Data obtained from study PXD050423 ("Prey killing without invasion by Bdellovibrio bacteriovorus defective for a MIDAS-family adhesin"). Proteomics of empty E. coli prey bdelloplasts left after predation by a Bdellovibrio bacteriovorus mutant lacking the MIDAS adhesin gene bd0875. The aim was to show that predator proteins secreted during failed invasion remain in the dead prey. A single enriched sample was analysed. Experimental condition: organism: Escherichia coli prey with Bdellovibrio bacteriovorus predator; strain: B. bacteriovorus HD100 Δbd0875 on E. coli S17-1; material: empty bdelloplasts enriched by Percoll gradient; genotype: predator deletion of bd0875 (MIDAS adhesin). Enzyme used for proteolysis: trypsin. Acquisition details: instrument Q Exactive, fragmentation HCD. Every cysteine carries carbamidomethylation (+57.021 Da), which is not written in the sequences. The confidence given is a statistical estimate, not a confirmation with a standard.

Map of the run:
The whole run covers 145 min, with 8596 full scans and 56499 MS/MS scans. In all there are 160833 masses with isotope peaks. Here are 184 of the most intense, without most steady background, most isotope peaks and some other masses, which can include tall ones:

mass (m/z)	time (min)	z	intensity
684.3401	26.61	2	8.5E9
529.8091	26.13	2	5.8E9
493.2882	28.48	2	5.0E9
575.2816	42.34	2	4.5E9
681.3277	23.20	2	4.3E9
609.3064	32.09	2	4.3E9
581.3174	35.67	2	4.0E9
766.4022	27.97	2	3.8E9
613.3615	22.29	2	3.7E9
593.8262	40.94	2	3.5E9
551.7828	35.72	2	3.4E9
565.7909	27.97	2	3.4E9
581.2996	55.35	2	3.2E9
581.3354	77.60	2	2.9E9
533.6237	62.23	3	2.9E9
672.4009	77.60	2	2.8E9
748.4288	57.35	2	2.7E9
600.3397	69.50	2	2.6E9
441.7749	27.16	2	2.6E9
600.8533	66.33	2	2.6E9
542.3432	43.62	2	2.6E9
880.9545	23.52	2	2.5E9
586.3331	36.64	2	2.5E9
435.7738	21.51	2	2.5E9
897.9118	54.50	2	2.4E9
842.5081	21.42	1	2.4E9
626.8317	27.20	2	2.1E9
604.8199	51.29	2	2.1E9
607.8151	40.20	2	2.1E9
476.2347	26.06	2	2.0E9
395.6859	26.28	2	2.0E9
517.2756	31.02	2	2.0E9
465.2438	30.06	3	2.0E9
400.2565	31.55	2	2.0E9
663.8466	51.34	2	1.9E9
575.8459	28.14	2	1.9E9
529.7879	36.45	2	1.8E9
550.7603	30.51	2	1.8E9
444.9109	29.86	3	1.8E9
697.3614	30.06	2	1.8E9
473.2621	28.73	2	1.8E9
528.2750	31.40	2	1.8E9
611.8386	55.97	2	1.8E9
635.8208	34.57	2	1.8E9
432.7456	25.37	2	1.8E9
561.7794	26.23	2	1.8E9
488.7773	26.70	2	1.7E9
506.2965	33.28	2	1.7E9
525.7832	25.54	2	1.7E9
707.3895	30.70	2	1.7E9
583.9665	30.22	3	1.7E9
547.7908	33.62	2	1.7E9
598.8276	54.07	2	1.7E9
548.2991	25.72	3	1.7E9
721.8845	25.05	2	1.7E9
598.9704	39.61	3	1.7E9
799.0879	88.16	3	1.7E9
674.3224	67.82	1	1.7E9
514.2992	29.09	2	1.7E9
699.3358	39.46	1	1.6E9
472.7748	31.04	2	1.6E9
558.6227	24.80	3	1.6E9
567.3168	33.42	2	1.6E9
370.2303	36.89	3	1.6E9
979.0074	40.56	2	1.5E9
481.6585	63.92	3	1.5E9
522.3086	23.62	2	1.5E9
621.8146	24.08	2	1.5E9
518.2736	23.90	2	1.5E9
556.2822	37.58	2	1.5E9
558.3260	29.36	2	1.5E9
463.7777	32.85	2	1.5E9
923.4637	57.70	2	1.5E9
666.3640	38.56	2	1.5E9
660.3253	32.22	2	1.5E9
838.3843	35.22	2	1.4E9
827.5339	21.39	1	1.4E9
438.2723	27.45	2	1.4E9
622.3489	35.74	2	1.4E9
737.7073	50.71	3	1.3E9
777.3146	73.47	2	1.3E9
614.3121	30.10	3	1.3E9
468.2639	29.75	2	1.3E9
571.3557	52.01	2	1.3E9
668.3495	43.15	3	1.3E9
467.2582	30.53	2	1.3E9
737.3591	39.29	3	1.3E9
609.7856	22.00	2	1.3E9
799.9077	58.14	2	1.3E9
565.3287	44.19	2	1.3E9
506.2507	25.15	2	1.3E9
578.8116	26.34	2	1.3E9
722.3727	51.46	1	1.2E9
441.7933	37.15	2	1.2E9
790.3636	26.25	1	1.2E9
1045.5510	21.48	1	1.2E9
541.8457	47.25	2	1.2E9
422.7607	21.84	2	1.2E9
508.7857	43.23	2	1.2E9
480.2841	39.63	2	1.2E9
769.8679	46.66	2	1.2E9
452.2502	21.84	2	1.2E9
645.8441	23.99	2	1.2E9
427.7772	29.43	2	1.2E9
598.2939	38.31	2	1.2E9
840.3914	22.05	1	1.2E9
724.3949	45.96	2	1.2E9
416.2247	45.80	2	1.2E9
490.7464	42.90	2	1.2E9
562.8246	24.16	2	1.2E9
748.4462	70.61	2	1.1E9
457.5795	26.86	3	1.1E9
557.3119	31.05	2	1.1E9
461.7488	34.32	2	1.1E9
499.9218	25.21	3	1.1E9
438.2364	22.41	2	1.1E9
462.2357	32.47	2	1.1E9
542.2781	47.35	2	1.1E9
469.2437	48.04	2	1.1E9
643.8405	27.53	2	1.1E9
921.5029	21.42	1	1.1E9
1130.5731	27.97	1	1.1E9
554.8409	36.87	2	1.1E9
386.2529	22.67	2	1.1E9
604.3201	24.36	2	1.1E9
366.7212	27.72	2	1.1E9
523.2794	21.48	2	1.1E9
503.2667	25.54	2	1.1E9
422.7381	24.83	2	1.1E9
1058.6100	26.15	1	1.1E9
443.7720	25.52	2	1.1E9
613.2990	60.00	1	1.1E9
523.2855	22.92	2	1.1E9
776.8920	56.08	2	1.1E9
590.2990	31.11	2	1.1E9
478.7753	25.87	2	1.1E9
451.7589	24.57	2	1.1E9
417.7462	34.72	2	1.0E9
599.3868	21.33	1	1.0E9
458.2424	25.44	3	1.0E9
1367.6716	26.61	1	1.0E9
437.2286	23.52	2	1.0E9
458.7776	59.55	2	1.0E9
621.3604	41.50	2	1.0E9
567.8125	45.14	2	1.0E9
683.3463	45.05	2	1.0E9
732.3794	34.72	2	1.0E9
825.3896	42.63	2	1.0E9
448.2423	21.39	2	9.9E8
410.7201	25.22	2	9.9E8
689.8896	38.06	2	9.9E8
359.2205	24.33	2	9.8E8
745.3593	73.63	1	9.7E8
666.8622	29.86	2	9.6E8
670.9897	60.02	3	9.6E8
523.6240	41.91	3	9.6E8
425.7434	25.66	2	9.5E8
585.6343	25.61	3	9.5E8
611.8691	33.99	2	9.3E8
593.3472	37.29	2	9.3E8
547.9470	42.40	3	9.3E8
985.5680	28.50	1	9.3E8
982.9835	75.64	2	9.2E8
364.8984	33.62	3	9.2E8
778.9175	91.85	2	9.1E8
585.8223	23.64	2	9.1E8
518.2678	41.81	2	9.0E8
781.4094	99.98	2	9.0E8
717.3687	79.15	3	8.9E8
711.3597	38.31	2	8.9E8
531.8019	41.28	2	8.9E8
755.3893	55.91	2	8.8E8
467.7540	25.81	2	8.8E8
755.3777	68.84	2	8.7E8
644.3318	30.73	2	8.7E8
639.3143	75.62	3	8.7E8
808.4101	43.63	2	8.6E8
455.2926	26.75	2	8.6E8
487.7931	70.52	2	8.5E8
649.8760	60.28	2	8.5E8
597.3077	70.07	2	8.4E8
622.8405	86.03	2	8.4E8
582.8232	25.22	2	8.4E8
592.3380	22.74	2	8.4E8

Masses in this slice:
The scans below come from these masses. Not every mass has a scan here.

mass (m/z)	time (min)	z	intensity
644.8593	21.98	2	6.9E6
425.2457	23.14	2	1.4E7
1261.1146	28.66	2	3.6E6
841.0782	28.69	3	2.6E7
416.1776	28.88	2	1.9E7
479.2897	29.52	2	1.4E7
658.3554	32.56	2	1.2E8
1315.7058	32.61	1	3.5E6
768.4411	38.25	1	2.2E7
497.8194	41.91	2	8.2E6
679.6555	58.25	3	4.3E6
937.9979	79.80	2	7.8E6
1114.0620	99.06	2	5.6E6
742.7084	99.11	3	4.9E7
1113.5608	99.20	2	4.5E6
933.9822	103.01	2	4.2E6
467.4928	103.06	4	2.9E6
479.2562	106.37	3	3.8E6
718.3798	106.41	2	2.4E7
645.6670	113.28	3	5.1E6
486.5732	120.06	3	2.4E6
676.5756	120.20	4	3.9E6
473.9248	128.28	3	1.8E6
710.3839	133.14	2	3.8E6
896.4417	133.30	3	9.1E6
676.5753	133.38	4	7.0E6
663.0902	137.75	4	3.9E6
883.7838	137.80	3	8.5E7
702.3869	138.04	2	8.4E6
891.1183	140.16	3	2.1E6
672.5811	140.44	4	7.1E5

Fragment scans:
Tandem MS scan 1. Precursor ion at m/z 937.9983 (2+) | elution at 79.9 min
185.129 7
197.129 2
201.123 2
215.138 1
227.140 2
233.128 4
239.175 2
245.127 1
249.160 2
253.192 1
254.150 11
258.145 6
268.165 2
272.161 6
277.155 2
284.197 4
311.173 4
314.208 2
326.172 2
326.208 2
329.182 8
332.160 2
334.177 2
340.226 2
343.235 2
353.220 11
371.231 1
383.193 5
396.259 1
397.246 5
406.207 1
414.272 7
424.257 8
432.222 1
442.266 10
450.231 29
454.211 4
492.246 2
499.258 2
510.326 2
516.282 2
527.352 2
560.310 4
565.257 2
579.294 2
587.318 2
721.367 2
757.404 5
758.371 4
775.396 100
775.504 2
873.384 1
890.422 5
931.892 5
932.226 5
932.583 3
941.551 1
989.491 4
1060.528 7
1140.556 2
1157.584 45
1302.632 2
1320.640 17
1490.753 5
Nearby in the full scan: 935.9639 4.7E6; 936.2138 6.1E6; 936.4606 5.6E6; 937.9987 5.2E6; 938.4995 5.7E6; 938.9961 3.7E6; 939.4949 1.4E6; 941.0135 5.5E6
Candidate sequences:
  IASLGIYPAVDPLDSTSR (near certain, 99%)
Annotation:
775.396 → y7
1157.584 → y11
450.231 → y4
1320.640 → y12
254.150 → b3-H2O
442.266 → b5
329.182 → int(ASLG)
424.257 → b5-H2O
414.272 → a5
185.129 → b2
1060.528 → y10
272.161 → b3
258.145 → int(SLG)
383.193 → int(PAVD)
1490.753 → y14
890.422 → y8
758.371 → y7-NH3
284.197 → int(LGI)
989.491 → y9
334.177 → int(GIY)
249.160 → int(IY-CO)
579.294 → y11++
277.155 → int(IY)
332.160 → int(YPA)
1140.556 → y11-NH3
565.257 → y5
201.123 → int(SL)
268.165 → int(PAV)
1302.632 → y12-H2O
326.172 → int(DPL)
432.222 → y4-H2O
371.231 → int(SLGI)
245.127 → y2-NH3

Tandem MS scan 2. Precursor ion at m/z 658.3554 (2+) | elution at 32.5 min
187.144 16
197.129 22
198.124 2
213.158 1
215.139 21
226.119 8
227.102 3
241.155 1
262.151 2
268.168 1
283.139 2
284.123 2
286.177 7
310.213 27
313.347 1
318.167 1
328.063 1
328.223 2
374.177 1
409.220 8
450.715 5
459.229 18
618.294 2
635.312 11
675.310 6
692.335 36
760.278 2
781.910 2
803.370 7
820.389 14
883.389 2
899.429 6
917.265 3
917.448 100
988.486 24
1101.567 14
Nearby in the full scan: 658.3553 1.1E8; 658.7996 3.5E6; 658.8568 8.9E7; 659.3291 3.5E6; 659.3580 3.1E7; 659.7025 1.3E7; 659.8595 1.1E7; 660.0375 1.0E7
Candidate sequences:
  ITIAPQGPEFSR (near certain, 99%)
Annotation:
917.448 → y8
692.335 → y6
310.213 → b3-H2O
988.486 → y9
197.129 → b2-H2O
215.139 → b2
459.229 → y8++
187.144 → a2
1101.567 → y10
820.389 → y7
635.312 → y5
226.119 → int(PQ)
409.220 → y3
803.370 → y7-NH3
286.177 → int(TIA)
675.310 → y6-NH3
899.429 → y8-H2O
450.715 → y8-NH3++
227.102 → int(PE)
262.151 → y2
283.139 → int(PQG)
328.223 → b3
284.123 → int(GPE)
198.124 → int(PQ-CO)
618.294 → y5-NH3
268.168 → int(TIA-H2O)

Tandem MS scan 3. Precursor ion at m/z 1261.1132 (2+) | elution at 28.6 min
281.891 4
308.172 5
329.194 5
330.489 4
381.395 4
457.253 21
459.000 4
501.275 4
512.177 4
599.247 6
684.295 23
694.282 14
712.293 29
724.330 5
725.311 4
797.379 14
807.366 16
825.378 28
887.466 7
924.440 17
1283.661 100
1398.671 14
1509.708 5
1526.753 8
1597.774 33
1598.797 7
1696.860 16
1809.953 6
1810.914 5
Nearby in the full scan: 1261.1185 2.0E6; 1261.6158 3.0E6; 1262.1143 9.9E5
Candidate sequences:
  TVSDDGHLVAQDPAEVTTVEGAGPR (very likely, 90%)
Annotation:
1283.661 → y13
1597.774 → y16
712.293 → b7
825.378 → b8
684.295 → a7
457.253 → y5
924.440 → b9
807.366 → b8-H2O
1696.860 → y17
694.282 → b7-H2O
797.379 → a8
1398.671 → y14
1526.753 → y15
887.466 → y9
1809.953 → y18
308.172 → int(GHL)
1509.708 → y15-NH3
329.194 → y3

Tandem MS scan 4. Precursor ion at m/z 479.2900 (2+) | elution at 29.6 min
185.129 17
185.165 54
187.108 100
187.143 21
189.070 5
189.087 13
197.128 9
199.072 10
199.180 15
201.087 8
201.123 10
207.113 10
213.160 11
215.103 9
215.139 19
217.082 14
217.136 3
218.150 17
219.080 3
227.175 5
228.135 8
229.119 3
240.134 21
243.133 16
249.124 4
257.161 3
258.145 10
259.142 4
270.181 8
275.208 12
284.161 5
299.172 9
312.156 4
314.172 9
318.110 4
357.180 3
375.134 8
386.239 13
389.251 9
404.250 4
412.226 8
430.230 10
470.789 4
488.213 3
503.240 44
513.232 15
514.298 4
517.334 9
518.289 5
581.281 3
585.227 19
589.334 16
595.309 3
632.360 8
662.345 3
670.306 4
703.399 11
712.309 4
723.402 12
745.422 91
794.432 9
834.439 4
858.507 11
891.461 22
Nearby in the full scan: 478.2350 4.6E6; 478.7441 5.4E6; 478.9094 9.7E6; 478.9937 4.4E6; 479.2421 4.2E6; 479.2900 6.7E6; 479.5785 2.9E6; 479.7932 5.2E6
Candidate sequences:
  VIGVAELTR (near certain, 99%)
Annotation:
745.422 → y7
185.165 → a2
589.334 → y5
213.160 → b2
858.507 → y8
389.251 → y3
314.172 → int(AEL)
228.135 → int(GVA)
270.181 → b3
518.289 → y4
259.142 → y2-NH3
357.180 → int(GVAE)

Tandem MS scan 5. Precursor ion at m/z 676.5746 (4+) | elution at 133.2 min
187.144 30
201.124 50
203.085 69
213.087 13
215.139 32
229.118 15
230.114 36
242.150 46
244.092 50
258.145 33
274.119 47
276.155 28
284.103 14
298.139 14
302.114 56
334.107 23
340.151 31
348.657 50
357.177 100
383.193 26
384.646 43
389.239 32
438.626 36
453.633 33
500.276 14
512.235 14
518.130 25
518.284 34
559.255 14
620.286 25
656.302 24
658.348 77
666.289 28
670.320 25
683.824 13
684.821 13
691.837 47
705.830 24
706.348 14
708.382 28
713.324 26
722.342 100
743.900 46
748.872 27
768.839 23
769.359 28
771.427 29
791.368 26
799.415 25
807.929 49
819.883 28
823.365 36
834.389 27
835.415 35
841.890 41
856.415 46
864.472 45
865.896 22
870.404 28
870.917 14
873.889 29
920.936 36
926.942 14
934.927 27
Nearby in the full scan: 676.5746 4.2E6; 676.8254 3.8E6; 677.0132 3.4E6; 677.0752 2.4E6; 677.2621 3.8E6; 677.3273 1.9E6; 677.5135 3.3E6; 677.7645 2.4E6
Candidate sequences:
  AMLQDIATLTGGTVISEEIGM[+15.9949]ELEK + a calcium ion in place of two protons (+37.947 Da) (site open) (toss-up, 40%)
Annotation:
357.177 → int(LQD)
722.342 → y6
203.085 → b2
841.890 → y16-CH4SO++
823.365 → y15++
835.415 → y7
518.284 → y4
258.145 → y2-H2O
389.239 → y3
771.427 → y7-CH4SO
873.889 → y16++
276.155 → y2
666.289 → y11++
791.368 → y15-CH4SO++
334.107 → int(GM[+15.9949]E)
500.276 → y4-H2O
559.255 → b5

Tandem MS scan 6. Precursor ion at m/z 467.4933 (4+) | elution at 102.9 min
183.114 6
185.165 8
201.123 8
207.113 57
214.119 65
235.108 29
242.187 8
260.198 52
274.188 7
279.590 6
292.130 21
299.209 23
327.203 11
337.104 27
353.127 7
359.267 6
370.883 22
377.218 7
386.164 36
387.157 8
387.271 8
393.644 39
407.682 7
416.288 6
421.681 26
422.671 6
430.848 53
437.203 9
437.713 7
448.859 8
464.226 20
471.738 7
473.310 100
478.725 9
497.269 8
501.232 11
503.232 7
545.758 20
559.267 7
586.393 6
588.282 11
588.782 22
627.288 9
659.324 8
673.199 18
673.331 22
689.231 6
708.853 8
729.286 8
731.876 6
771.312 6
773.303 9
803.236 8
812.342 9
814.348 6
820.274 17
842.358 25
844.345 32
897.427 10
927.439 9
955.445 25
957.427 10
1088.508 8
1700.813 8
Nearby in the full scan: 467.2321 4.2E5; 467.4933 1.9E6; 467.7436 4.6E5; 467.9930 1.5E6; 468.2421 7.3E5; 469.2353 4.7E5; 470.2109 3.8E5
Candidate sequences:
  YAGLSEQALYYIGGVIK plus a sodium ion in place of a proton (+21.982 Da), site not determined (very likely, 90%)
Annotation:
473.310 → y5
214.119 → int(GGV)
207.113 → a2
260.198 → y2
235.108 → b2
955.445 → b9
842.358 → b8
292.130 → b3
327.203 → int(IGGV)
242.187 → y2-H2O
586.393 → y6
731.876 → y13++
359.267 → y3
416.288 → y4

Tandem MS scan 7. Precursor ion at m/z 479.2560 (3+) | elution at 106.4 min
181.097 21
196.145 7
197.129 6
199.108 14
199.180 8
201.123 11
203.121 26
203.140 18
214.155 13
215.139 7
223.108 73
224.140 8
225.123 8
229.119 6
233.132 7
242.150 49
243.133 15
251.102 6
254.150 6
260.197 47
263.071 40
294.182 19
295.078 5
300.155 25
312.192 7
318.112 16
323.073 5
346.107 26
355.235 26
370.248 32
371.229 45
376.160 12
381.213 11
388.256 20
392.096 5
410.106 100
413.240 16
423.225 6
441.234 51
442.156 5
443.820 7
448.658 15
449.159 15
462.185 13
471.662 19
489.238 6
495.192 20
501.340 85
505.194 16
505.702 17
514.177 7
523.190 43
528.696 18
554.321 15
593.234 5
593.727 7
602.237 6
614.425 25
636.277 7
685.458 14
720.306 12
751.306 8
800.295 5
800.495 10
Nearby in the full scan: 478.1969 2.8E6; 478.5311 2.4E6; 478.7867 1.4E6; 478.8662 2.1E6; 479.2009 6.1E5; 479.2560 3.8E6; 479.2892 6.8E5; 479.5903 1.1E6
Candidate sequences:
  DM[+15.9949]M[+15.9949]LLDALIQLK (near certain, 99%)
Annotation:
410.106 → b3
501.340 → y4
260.197 → y2
371.229 → y3-NH3
523.190 → b4
263.071 → b2
370.248 → y3-H2O
355.235 → int(LIQ)
346.107 → b3-CH4SO
300.155 → int(LDA)
614.425 → y5
495.192 → a4
388.256 → y3
413.240 → int(LLDA)
685.458 → y6
800.495 → y7
751.306 → b6
636.277 → b5
489.238 → int(M[+15.9949]LLD)
392.096 → b3-H2O

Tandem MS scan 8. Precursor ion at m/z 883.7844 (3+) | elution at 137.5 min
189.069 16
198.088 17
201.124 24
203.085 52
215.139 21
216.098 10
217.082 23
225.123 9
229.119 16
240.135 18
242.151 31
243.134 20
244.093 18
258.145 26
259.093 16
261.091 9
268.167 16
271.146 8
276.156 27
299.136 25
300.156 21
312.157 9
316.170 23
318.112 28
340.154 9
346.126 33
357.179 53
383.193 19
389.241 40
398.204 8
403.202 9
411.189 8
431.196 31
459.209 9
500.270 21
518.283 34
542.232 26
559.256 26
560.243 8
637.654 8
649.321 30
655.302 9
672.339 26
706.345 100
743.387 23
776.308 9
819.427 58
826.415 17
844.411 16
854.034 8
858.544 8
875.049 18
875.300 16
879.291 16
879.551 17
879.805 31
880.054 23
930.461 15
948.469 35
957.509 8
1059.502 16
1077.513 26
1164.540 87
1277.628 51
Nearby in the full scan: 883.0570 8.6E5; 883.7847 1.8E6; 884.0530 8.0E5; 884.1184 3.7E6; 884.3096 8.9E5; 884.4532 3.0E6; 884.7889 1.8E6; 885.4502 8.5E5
Candidate sequences:
  AMLQDIATLTGGTVISEEIGMELEK (near certain, 99%)
Annotation:
706.345 → y6
1164.540 → y10
819.427 → y7
357.179 → int(LQD)
203.085 → b2
1277.628 → y11
389.241 → y3
948.469 → y8
518.283 → y4
346.126 → int(SEE)
431.196 → int(EIGM)
242.151 → int(LQ)
649.321 → y5
318.112 → int(GME)
276.156 → y2
1077.513 → y9
258.145 → y2-H2O
559.256 → b5
542.232 → b5-NH3
672.339 → b6
201.124 → int(TV)
217.082 → int(SE)
316.170 → b3
300.156 → int(DIA)
215.139 → int(TL)
500.270 → y4-H2O
243.134 → int(EI)
244.093 → int(QD)
826.415 → b8-H2O
198.088 → int(TGG-H2O)
1059.502 → y9-H2O
229.119 → int(DI)
189.069 → int(GM)
259.093 → int(EE)
930.461 → y8-H2O
216.098 → int(TGG)
225.123 → int(EI-H2O)
261.091 → int(ME)
459.209 → int(ISEE)
957.509 → b9

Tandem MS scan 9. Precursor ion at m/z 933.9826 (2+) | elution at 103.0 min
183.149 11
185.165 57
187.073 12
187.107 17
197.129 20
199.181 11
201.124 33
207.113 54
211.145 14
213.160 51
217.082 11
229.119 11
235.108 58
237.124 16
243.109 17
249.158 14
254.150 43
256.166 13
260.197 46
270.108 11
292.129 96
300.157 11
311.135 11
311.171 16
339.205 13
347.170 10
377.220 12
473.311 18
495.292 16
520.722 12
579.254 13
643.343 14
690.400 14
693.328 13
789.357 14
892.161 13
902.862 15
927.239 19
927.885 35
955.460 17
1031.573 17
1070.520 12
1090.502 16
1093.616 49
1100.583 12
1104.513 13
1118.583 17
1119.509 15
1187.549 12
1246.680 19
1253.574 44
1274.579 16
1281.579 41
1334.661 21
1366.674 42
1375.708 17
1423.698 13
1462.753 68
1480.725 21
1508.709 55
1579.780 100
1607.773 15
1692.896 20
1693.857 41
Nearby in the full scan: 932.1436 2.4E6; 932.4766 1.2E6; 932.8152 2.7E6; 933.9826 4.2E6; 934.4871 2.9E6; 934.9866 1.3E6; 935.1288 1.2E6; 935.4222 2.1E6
Same neutral mass as scan 6, at another charge and at about the same time. Shared peaks include that scan's b2, b3, b9, y2 and y5.
Candidate sequences:
  YAGLSEQALYYIGGVIK plus a sodium ion in place of a proton (+21.982 Da), site not determined (very likely, 90%)
Annotation:
1579.780 → a15
292.129 → b3
1462.753 → y13
235.108 → b2
1508.709 → b14
207.113 → a2
260.197 → y2
1253.574 → a11
1281.579 → b11
473.311 → y5
955.460 → b9
1375.708 → y12
1607.773 → b15

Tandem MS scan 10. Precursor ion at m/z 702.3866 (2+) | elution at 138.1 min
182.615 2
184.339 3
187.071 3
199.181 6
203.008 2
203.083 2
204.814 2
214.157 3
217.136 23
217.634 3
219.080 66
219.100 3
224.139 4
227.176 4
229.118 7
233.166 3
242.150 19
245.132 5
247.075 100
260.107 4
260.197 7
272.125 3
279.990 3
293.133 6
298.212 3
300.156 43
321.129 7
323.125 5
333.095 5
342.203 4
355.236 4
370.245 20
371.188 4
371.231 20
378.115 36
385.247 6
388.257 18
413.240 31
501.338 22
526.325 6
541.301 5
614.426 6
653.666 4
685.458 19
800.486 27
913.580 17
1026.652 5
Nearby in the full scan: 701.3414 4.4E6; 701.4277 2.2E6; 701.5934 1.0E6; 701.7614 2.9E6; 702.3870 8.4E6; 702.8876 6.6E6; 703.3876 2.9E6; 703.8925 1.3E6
Relative to scan 7, this peptide measures about 31.99 Da lighter. The peaks in common include scan 7's y2, y3, y4, y5, y6 and y7. Shifted by that mass: that scan's b3 to 378.115.
Candidate sequences:
  DMMLLDALIQLK (near certain, 99%)
Annotation:
247.075 → b2
219.080 → a2
300.156 → int(LDA)
378.115 → b3
413.240 → int(LLDA)
800.486 → y7
217.136 → int(ML-CO)
501.338 → y4
370.245 → y3-H2O
371.231 → y3-NH3
685.458 → y6
242.150 → int(IQ)
388.257 → y3
913.580 → y8
260.197 → y2
229.118 → int(LD)
614.426 → y5
199.181 → int(LL-CO)
245.132 → int(ML)
1026.652 → y9
342.203 → int(LLD)
355.236 → int(LIQ)
227.176 → int(LL)
298.212 → int(ALI)
214.157 → int(IQ-CO)
187.071 → int(DA)

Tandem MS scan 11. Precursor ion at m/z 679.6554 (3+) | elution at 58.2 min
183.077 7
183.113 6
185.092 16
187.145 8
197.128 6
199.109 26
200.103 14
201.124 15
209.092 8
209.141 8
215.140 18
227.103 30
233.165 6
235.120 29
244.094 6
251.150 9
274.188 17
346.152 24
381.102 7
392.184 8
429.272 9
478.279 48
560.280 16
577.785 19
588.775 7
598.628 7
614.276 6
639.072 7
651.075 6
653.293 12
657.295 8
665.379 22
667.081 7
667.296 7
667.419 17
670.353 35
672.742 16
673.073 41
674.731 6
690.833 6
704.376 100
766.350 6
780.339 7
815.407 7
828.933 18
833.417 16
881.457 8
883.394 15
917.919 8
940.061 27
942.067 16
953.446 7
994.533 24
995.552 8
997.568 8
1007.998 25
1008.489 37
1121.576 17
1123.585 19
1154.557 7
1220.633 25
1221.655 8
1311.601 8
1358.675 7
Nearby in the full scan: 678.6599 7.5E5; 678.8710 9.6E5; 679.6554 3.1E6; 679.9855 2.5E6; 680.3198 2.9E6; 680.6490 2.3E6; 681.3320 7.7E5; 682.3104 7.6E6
Candidate sequences:
  AGDDAARPEWLEPEFGVR with a sodium ion in place of a proton (+21.982 Da) (unlocalised) (toss-up, 40%)
Annotation:
704.376 → y6
478.279 → y4
577.785 → y9++
274.188 → y2
883.394 → b9
657.295 → b7
598.628 → y15+++
780.339 → b14++
667.296 → b12++
1154.557 → y9
690.833 → y11++
244.094 → b3

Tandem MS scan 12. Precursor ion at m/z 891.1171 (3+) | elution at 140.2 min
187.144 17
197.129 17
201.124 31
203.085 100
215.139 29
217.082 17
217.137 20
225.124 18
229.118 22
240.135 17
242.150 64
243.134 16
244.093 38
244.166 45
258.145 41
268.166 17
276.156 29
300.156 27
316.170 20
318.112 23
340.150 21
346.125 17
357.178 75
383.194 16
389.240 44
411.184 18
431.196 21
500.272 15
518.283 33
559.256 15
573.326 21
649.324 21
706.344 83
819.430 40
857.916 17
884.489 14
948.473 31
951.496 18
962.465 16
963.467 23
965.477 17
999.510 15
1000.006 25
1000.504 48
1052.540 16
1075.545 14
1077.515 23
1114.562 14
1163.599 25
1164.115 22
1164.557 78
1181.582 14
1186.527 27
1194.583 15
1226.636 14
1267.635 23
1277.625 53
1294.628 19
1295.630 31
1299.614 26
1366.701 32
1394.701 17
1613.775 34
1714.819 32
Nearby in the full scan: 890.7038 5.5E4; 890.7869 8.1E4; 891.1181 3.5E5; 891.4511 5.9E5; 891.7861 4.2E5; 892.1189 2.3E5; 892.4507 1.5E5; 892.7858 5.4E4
Candidate sequences: unassigned

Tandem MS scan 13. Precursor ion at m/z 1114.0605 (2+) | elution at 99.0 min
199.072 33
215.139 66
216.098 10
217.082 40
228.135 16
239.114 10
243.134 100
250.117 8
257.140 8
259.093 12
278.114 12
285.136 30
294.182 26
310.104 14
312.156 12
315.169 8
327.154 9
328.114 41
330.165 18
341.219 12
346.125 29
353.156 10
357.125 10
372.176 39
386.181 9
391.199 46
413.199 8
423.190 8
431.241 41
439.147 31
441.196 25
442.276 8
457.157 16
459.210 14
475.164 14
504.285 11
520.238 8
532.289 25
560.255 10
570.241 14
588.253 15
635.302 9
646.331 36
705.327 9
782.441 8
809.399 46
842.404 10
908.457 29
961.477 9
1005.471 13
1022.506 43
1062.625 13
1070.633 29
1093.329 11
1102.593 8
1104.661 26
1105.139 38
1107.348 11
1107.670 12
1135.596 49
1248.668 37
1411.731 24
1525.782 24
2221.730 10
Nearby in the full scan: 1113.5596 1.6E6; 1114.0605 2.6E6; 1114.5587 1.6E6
Candidate sequences:
  IEESEINYLLNVYNTHFK selected as M+1 (near certain, 99%)
Annotation:
243.134 → b2
215.139 → a2
1135.596 → y9
809.399 → y6
391.199 → int(INY)
1022.506 → y8
431.241 → y3
328.114 → int(EES-H2O)
217.082 → int(ES)
372.176 → b3
1248.668 → y10
646.331 → y5
199.072 → int(ES-H2O)
285.136 → int(HF)
346.125 → int(EES)
908.457 → y7
294.182 → y2
532.289 → y4
441.196 → b4-H2O
1525.782 → y12
1411.731 → y11
330.165 → int(SEI)
228.135 → int(IN)
588.253 → b5
570.241 → b5-H2O
459.210 → b4
1005.471 → y8-NH3
312.156 → int(SEI-H2O)
259.093 → int(EE)
341.219 → int(LLN)
278.114 → int(NY)
504.285 → int(INYL)
239.114 → int(TH)
216.098 → int(NT)
353.156 → int(NTH)
560.255 → a5
386.181 → int(THF)
250.117 → int(NY-CO)
520.238 → int(EINY)
257.140 → int(HF-CO)

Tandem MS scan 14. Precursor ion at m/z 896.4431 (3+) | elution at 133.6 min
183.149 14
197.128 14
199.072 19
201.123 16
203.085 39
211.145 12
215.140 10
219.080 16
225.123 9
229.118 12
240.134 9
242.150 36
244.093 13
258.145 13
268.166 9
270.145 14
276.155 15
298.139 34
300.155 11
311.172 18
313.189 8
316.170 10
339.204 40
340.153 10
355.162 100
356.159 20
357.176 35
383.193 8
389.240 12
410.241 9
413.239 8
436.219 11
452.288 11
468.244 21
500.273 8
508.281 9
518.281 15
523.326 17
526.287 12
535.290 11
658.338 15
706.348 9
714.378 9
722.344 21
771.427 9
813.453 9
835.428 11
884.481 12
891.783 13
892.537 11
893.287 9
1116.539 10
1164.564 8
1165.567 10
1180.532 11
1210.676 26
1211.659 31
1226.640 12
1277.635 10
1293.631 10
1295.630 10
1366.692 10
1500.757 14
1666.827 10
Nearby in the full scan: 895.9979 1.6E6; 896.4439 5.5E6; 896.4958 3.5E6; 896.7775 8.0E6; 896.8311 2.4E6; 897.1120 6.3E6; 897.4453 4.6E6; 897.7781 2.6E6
Candidate sequences:
  AMLQDIATLTGGTVISEEIGM[+15.9949]ELEK with a sodium ion in place of a proton (+21.982 Da); the site is not settled (toss-up, 40%)
Annotation:
203.085 → b2
722.344 → y6
276.155 → y2
658.338 → y6-CH4SO
518.281 → y4
258.145 → y2-H2O
389.240 → y3
835.428 → y7
1180.532 → y10
1293.631 → y11
1277.635 → b13-H2O
316.170 → b3
1116.539 → y10-CH4SO
1295.630 → b13
771.427 → y7-CH4SO
500.273 → y4-H2O

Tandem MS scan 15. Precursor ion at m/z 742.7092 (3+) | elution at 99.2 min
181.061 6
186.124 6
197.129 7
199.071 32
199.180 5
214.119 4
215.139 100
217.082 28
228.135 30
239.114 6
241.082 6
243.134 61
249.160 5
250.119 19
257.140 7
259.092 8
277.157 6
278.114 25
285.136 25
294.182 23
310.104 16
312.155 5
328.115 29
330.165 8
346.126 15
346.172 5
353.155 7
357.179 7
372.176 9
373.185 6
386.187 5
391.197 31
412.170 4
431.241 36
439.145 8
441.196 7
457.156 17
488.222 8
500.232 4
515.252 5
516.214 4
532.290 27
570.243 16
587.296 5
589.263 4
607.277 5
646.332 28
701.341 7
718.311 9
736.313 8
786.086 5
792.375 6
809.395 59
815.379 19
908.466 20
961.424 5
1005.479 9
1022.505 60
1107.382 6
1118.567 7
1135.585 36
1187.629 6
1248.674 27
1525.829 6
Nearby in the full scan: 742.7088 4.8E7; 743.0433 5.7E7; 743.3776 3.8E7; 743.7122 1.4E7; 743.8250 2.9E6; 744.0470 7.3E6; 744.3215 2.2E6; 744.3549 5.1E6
Candidate sequences:
  IEESEINYLLNVYNTHFK (near certain, 99%)
Annotation:
215.139 → a2
243.134 → b2
1022.505 → y8
809.395 → y6
431.241 → y3
1135.585 → y9
199.071 → int(ES-H2O)
391.197 → int(INY)
228.135 → int(IN)
328.115 → int(EES-H2O)
217.082 → int(ES)
646.332 → y5
1248.674 → y10
532.290 → y4
285.136 → int(HF)
278.114 → int(NY)
294.182 → y2
908.466 → y7
250.119 → int(NY-CO)
815.379 → b7
570.243 → b5-H2O
346.126 → int(EES)
372.176 → b3
1005.479 → y8-NH3
330.165 → int(SEI)
259.092 → int(EE)
701.341 → b6
257.140 → int(HF-CO)
441.196 → b4-H2O
1118.567 → y9-NH3
353.155 → int(NTH)
357.179 → int(EIN)
186.124 → int(NV-CO)
792.375 → y6-NH3
277.157 → y2-NH3
241.082 → int(EE-H2O)
239.114 → int(TH)
312.155 → int(SEI-H2O)
961.424 → b8-NH3
214.119 → int(NV)

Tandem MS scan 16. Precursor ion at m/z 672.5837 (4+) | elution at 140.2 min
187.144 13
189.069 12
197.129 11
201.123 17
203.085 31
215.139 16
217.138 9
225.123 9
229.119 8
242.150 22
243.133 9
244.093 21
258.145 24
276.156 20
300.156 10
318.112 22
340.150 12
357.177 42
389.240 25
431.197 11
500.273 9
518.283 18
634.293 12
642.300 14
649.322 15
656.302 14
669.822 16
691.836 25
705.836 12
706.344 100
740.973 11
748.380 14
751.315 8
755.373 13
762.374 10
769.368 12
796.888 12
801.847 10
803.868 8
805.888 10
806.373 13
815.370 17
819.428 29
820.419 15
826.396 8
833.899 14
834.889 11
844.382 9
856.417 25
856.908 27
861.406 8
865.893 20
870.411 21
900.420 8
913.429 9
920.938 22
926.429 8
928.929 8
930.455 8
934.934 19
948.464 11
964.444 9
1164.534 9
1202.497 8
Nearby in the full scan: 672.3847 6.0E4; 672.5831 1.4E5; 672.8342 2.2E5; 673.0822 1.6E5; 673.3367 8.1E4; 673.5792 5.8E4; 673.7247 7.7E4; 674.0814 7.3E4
Candidate sequences:
  AMLQDIATLTGGTVISEEIGMELEK plus a potassium ion in place of a proton (+37.956 Da), site not determined (toss-up, 40%)
Annotation:
706.344 → y6
357.177 → int(LQD)
203.085 → b2
819.428 → y7
856.908 → y16-H2O++
389.240 → y3
258.145 → y2-H2O
318.112 → int(GME)
865.893 → y16++
276.156 → y2
518.283 → y4
815.370 → y15++
649.322 → y5
806.373 → y15-H2O++
948.464 → y8
431.197 → int(EIGM)
300.156 → int(DIA)
964.444 → y18-NH3++
913.429 → y17-H2O++
500.273 → y4-H2O
1202.497 → y10
930.455 → y8-H2O

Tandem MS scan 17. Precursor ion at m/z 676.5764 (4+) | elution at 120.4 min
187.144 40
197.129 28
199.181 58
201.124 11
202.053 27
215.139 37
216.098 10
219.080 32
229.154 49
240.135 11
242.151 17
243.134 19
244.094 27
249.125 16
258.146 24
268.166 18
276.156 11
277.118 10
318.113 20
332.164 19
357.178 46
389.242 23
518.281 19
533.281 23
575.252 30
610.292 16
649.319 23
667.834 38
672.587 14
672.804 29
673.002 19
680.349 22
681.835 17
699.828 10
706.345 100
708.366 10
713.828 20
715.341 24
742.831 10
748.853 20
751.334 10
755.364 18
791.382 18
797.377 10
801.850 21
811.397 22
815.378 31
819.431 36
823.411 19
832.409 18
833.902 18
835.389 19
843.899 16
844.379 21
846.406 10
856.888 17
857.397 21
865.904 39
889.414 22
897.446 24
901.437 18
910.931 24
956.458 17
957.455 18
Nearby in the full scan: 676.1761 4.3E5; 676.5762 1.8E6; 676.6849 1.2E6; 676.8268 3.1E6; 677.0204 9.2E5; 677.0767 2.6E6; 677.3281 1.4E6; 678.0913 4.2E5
Candidate sequences:
  AM[+15.9949]LQDIATLTGGTVISEEIGMELEK and a calcium ion in place of two protons (+37.947 Da), position not fixed by the fragments (toss-up, 40%)
Annotation:
706.345 → y6
357.178 → int(LQD)
865.904 → y16++
819.431 → y7
219.080 → b2
815.378 → y15++
575.252 → b5
258.146 → y2-H2O
649.319 → y5
389.242 → y3
857.397 → y16-NH3++
318.113 → int(GME)
332.164 → b3
518.281 → y4
268.166 → b3-CH4SO
856.888 → y16-H2O++
276.156 → y2
216.098 → int(TGG)

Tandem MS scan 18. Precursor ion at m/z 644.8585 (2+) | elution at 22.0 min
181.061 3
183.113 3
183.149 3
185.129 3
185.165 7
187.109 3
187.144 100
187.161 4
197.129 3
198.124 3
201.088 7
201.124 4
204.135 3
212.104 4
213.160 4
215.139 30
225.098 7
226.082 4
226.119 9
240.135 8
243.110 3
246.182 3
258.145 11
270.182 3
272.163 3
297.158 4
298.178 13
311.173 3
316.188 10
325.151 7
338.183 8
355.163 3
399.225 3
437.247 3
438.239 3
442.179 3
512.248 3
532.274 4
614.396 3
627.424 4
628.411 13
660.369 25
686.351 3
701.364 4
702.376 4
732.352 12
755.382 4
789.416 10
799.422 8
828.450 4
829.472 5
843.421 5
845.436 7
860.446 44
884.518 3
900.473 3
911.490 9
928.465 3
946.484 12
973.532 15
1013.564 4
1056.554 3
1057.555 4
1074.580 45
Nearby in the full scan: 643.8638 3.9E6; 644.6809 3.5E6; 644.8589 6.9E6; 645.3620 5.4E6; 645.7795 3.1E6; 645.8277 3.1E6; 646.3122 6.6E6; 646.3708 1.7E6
Candidate sequences:
  TITIAELRDEK (likely, 65%)
  TITLAELRDEK (long shot, 35%)
Annotation, assuming the first:
187.144 → a2
1074.580 → y9
860.446 → y7
215.139 → b2
660.369 → y5
973.532 → y8
298.178 → b3-H2O
258.145 → y2-H2O
789.416 → y6
316.188 → b3
201.088 → int(AE)
843.421 → y7-NH3
1057.555 → y9-NH3
1013.564 → b9
197.129 → b2-H2O
185.129 → int(IA)

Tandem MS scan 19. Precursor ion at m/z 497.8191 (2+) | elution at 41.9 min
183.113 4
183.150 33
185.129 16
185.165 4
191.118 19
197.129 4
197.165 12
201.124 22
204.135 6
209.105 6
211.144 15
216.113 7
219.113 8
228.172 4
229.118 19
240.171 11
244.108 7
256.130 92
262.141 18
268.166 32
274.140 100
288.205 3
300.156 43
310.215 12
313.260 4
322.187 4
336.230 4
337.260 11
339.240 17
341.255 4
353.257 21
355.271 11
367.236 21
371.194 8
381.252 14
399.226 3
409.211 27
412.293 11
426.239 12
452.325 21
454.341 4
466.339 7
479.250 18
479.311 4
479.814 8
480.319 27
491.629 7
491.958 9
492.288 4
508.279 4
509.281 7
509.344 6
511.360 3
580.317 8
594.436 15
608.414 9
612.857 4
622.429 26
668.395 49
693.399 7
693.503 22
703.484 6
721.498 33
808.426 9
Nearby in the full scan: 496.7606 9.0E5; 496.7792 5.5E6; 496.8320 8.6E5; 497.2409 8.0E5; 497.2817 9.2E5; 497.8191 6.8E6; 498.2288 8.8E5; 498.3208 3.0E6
Candidate sequences:
  KLLGPIVPGT (near certain, 98%)
Annotation:
274.140 → y3
256.130 → y3-H2O
721.498 → b7
268.166 → int(LGP)
622.429 → b6
693.503 → a7
367.236 → int(GPIV)
594.436 → a6
381.252 → int(LLGP)
310.215 → int(PIV)
355.271 → b3
412.293 → b4
337.260 → b3-H2O
509.344 → b5
703.484 → b7-H2O

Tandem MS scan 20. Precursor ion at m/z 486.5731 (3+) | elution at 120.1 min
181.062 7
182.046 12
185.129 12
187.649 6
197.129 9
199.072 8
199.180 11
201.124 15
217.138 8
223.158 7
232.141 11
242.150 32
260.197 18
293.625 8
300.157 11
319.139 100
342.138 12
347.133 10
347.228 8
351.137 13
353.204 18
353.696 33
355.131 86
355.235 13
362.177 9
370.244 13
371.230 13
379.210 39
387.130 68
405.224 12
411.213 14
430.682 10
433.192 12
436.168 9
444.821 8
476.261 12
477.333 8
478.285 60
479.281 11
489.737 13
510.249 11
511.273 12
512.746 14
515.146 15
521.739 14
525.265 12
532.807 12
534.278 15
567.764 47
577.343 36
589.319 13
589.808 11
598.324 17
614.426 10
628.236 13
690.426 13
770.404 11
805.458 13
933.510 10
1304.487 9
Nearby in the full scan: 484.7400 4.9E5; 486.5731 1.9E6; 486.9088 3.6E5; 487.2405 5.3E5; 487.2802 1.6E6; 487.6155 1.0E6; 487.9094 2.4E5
Candidate sequences:
  DM[+15.9949]MLLDALIQLK plus a calcium ion in place of two protons (+37.947 Da), site not determined (long shot, 25%)
  DMM[+15.9949]LLDALIQLK + a calcium ion in place of two protons (+37.947 Da) (site open) (long shot, 10%)
Annotation, assuming the first:
260.197 → y2
598.324 → y10++
411.213 → y7-NH3++
589.319 → y10-H2O++
371.230 → y3-NH3
370.244 → y3-H2O
532.807 → y9++
476.261 → y8++
589.808 → y10-NH3++
933.510 → y8-H2O
614.426 → y5
199.072 → b2-CH4SO

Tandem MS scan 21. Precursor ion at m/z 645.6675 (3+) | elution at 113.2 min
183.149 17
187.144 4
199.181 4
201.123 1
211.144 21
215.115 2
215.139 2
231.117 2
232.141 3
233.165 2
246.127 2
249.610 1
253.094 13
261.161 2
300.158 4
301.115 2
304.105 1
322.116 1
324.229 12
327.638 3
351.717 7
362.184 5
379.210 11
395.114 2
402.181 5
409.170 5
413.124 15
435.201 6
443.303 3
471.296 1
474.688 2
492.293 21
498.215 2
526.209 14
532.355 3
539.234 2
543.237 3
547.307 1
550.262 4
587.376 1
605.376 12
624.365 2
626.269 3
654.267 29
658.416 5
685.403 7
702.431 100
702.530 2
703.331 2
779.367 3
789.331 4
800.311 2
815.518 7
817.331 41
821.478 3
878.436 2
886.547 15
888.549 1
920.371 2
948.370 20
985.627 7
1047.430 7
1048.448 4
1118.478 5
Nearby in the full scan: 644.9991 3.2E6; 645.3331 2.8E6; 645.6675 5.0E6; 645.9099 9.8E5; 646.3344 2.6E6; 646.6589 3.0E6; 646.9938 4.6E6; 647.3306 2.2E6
Candidate sequences:
  DHCIQYMVAIPLLFGR selected as M+2 (near certain, 99%)
Annotation:
702.431 → y6
817.331 → b6
654.267 → b5
211.144 → int(IP)
492.293 → y4
948.370 → b7
183.149 → int(IP-CO)
886.547 → y8
413.124 → b3
526.209 → b4
253.094 → b2
605.376 → y5
324.229 → int(IPL)
379.210 → y3
351.717 → y6++
815.518 → y7
985.627 → y9
1047.430 → b8
685.403 → y6-NH3
362.184 → y3-NH3
402.181 → int(CIQ)
1118.478 → b9
409.170 → b6++
789.331 → a6
327.638 → b5++
232.141 → y2
626.269 → a5
474.688 → b7++
233.165 → int(LF-CO)
261.161 → int(LF)
395.114 → b3-H2O
231.117 → int(MV)
215.115 → y2-NH3
800.311 → b6-NH3
920.371 → a7
498.215 → a4
471.296 → int(PLLF)

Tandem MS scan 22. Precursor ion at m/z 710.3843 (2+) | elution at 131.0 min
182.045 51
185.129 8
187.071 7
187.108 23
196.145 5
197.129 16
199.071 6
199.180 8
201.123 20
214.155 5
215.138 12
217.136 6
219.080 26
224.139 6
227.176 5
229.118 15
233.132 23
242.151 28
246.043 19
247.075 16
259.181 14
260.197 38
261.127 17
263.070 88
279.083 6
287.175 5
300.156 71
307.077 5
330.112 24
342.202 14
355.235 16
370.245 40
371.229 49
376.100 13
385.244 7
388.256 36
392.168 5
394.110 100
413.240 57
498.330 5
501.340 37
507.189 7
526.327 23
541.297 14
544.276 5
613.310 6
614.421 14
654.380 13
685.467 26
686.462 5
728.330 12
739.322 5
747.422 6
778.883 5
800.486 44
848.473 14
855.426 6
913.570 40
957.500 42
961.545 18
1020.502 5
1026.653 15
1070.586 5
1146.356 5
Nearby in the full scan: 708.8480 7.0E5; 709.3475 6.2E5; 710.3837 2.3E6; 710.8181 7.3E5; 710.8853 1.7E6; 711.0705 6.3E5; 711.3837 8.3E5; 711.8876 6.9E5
Relative to scan 7, this peptide measures about 15.99 Da lighter. Shared peaks include scan 7's b2, y2, y3, y4, y5, y6 and y7. Moved by the same mass: that scan's b3 to 394.110, b4 to 507.189.
Candidate sequences:
  DM[+15.9949]MLLDALIQLK (very likely, 90%)
  DMM[+15.9949]LLDALIQLK (long shot, 10%)
Annotation, assuming the first:
394.110 → b3
263.070 → b2
300.156 → int(LDA)
413.240 → int(LLDA)
371.229 → y3-NH3
800.486 → y7
913.570 → y8
370.245 → y3-H2O
260.197 → y2
501.340 → y4
388.256 → y3
685.467 → y6
330.112 → b3-CH4SO
355.235 → int(LIQ)
1026.653 → y9
614.421 → y5
342.202 → int(LLD)
376.100 → b3-H2O
507.189 → b4
855.426 → b8-CH4SO
199.071 → b2-CH4SO
392.168 → int(M[+15.9949]ML)

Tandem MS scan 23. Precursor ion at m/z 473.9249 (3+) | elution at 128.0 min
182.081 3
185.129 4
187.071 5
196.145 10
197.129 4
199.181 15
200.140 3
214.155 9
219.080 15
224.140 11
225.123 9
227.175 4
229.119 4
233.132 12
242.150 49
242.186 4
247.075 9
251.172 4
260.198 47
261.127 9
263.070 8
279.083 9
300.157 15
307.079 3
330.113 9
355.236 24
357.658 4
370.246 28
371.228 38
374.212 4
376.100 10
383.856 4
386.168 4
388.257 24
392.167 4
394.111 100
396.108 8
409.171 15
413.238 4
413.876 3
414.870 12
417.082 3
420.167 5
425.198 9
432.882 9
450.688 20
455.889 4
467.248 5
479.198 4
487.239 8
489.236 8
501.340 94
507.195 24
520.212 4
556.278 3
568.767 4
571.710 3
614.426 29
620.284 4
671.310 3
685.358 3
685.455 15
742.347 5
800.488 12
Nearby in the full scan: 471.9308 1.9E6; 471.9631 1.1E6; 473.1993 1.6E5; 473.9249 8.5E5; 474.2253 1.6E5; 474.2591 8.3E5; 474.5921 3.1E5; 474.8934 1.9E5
Same neutral mass as scan 22, in a different charge state, but 3 min earlier. A modification may sit on another residue here, which would move the fragments between the two sites. Shared peaks include that scan's b3, b4, y2, y3, y4, y5, y6 and y7.
Candidate sequences:
  DMM[+15.9949]LLDALIQLK (likely, 65%)
  DM[+15.9949]MLLDALIQLK (long shot, 35%)
Annotation, assuming the first:
394.111 → b3
501.340 → y4
242.150 → int(IQ)
260.198 → y2
371.228 → y3-NH3
614.426 → y5
370.246 → y3-H2O
507.195 → b4
355.236 → int(LIQ)
388.257 → y3
300.157 → int(LDA)
685.455 → y6
199.181 → int(LL-CO)
219.080 → a2
233.132 → int(M[+15.9949]L-CO)
800.488 → y7
376.100 → b3-H2O
261.127 → int(M[+15.9949]L)
214.155 → int(IQ-CO)
247.075 → b2
330.113 → b3-CH4SO
279.083 → int(MM[+15.9949])
489.236 → int(M[+15.9949]LLD)
187.071 → int(DA)
742.347 → b7-CH4SO
374.212 → int(M[+15.9949]LL)
242.186 → y2-H2O
227.175 → int(LL)
620.284 → b5
413.238 → int(LLDA)
479.198 → a4
229.119 → int(LD)
185.129 → int(AL)
392.167 → int(MM[+15.9949]L)
251.172 → y4++
556.278 → b5-CH4SO
671.310 → b6-CH4SO

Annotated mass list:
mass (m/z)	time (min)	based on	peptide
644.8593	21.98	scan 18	TITIAELRDEK (I or L uncertain)
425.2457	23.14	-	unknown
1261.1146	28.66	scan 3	TVSDDGHLVAQDPAEVTTVEGAGPR
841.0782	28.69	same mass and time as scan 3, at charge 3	TVSDDGHLVAQDPAEVTTVEGAGPR
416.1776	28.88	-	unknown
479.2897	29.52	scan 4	VIGVAELTR
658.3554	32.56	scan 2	ITIAPQGPEFSR
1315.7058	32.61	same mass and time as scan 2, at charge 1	ITIAPQGPEFSR
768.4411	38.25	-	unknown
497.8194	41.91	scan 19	KLLGPIVPGT
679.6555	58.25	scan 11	AGDDAARPEWLEPEFGVR with a sodium ion in place of a proton (+21.982 Da) (unlocalised) (only a guess)
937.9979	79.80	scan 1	IASLGIYPAVDPLDSTSR
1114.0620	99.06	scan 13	IEESEINYLLNVYNTHFK selected as M+1
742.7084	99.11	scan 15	IEESEINYLLNVYNTHFK
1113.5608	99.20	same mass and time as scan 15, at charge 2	IEESEINYLLNVYNTHFK
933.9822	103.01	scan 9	YAGLSEQALYYIGGVIK plus a sodium ion in place of a proton (+21.982 Da), site not determined
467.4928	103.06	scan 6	YAGLSEQALYYIGGVIK, carrying a sodium ion in place of a proton (+21.982 Da) at an undetermined site
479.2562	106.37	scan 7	DM[+15.9949]M[+15.9949]LLDALIQLK
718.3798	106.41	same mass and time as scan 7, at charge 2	DM[+15.9949]M[+15.9949]LLDALIQLK
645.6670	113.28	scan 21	DHCIQYMVAIPLLFGR selected as M+2
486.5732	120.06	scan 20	DM[+15.9949]MLLDALIQLK plus a calcium ion in place of two protons (+37.947 Da), site not determined (only a guess)
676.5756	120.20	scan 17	AM[+15.9949]LQDIATLTGGTVISEEIGMELEK plus a calcium ion in place of two protons (+37.947 Da), site not determined (only a guess)
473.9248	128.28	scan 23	DMM[+15.9949]LLDALIQLK (site uncertain)
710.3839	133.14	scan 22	DM[+15.9949]MLLDALIQLK (site uncertain)
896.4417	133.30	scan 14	AMLQDIATLTGGTVISEEIGM[+15.9949]ELEK and a sodium ion in place of a proton (+21.982 Da), position not fixed by the fragments (only a guess)
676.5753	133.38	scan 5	AMLQDIATLTGGTVISEEIGM[+15.9949]ELEK, carrying a calcium ion in place of two protons (+37.947 Da) at an undetermined site (only a guess)
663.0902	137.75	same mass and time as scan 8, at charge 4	AMLQDIATLTGGTVISEEIGMELEK
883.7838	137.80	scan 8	AMLQDIATLTGGTVISEEIGMELEK
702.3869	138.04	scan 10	DMMLLDALIQLK
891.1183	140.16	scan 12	unknown
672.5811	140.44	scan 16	AMLQDIATLTGGTVISEEIGMELEK + a potassium ion in place of a proton (+37.956 Da) (site open) (only a guess)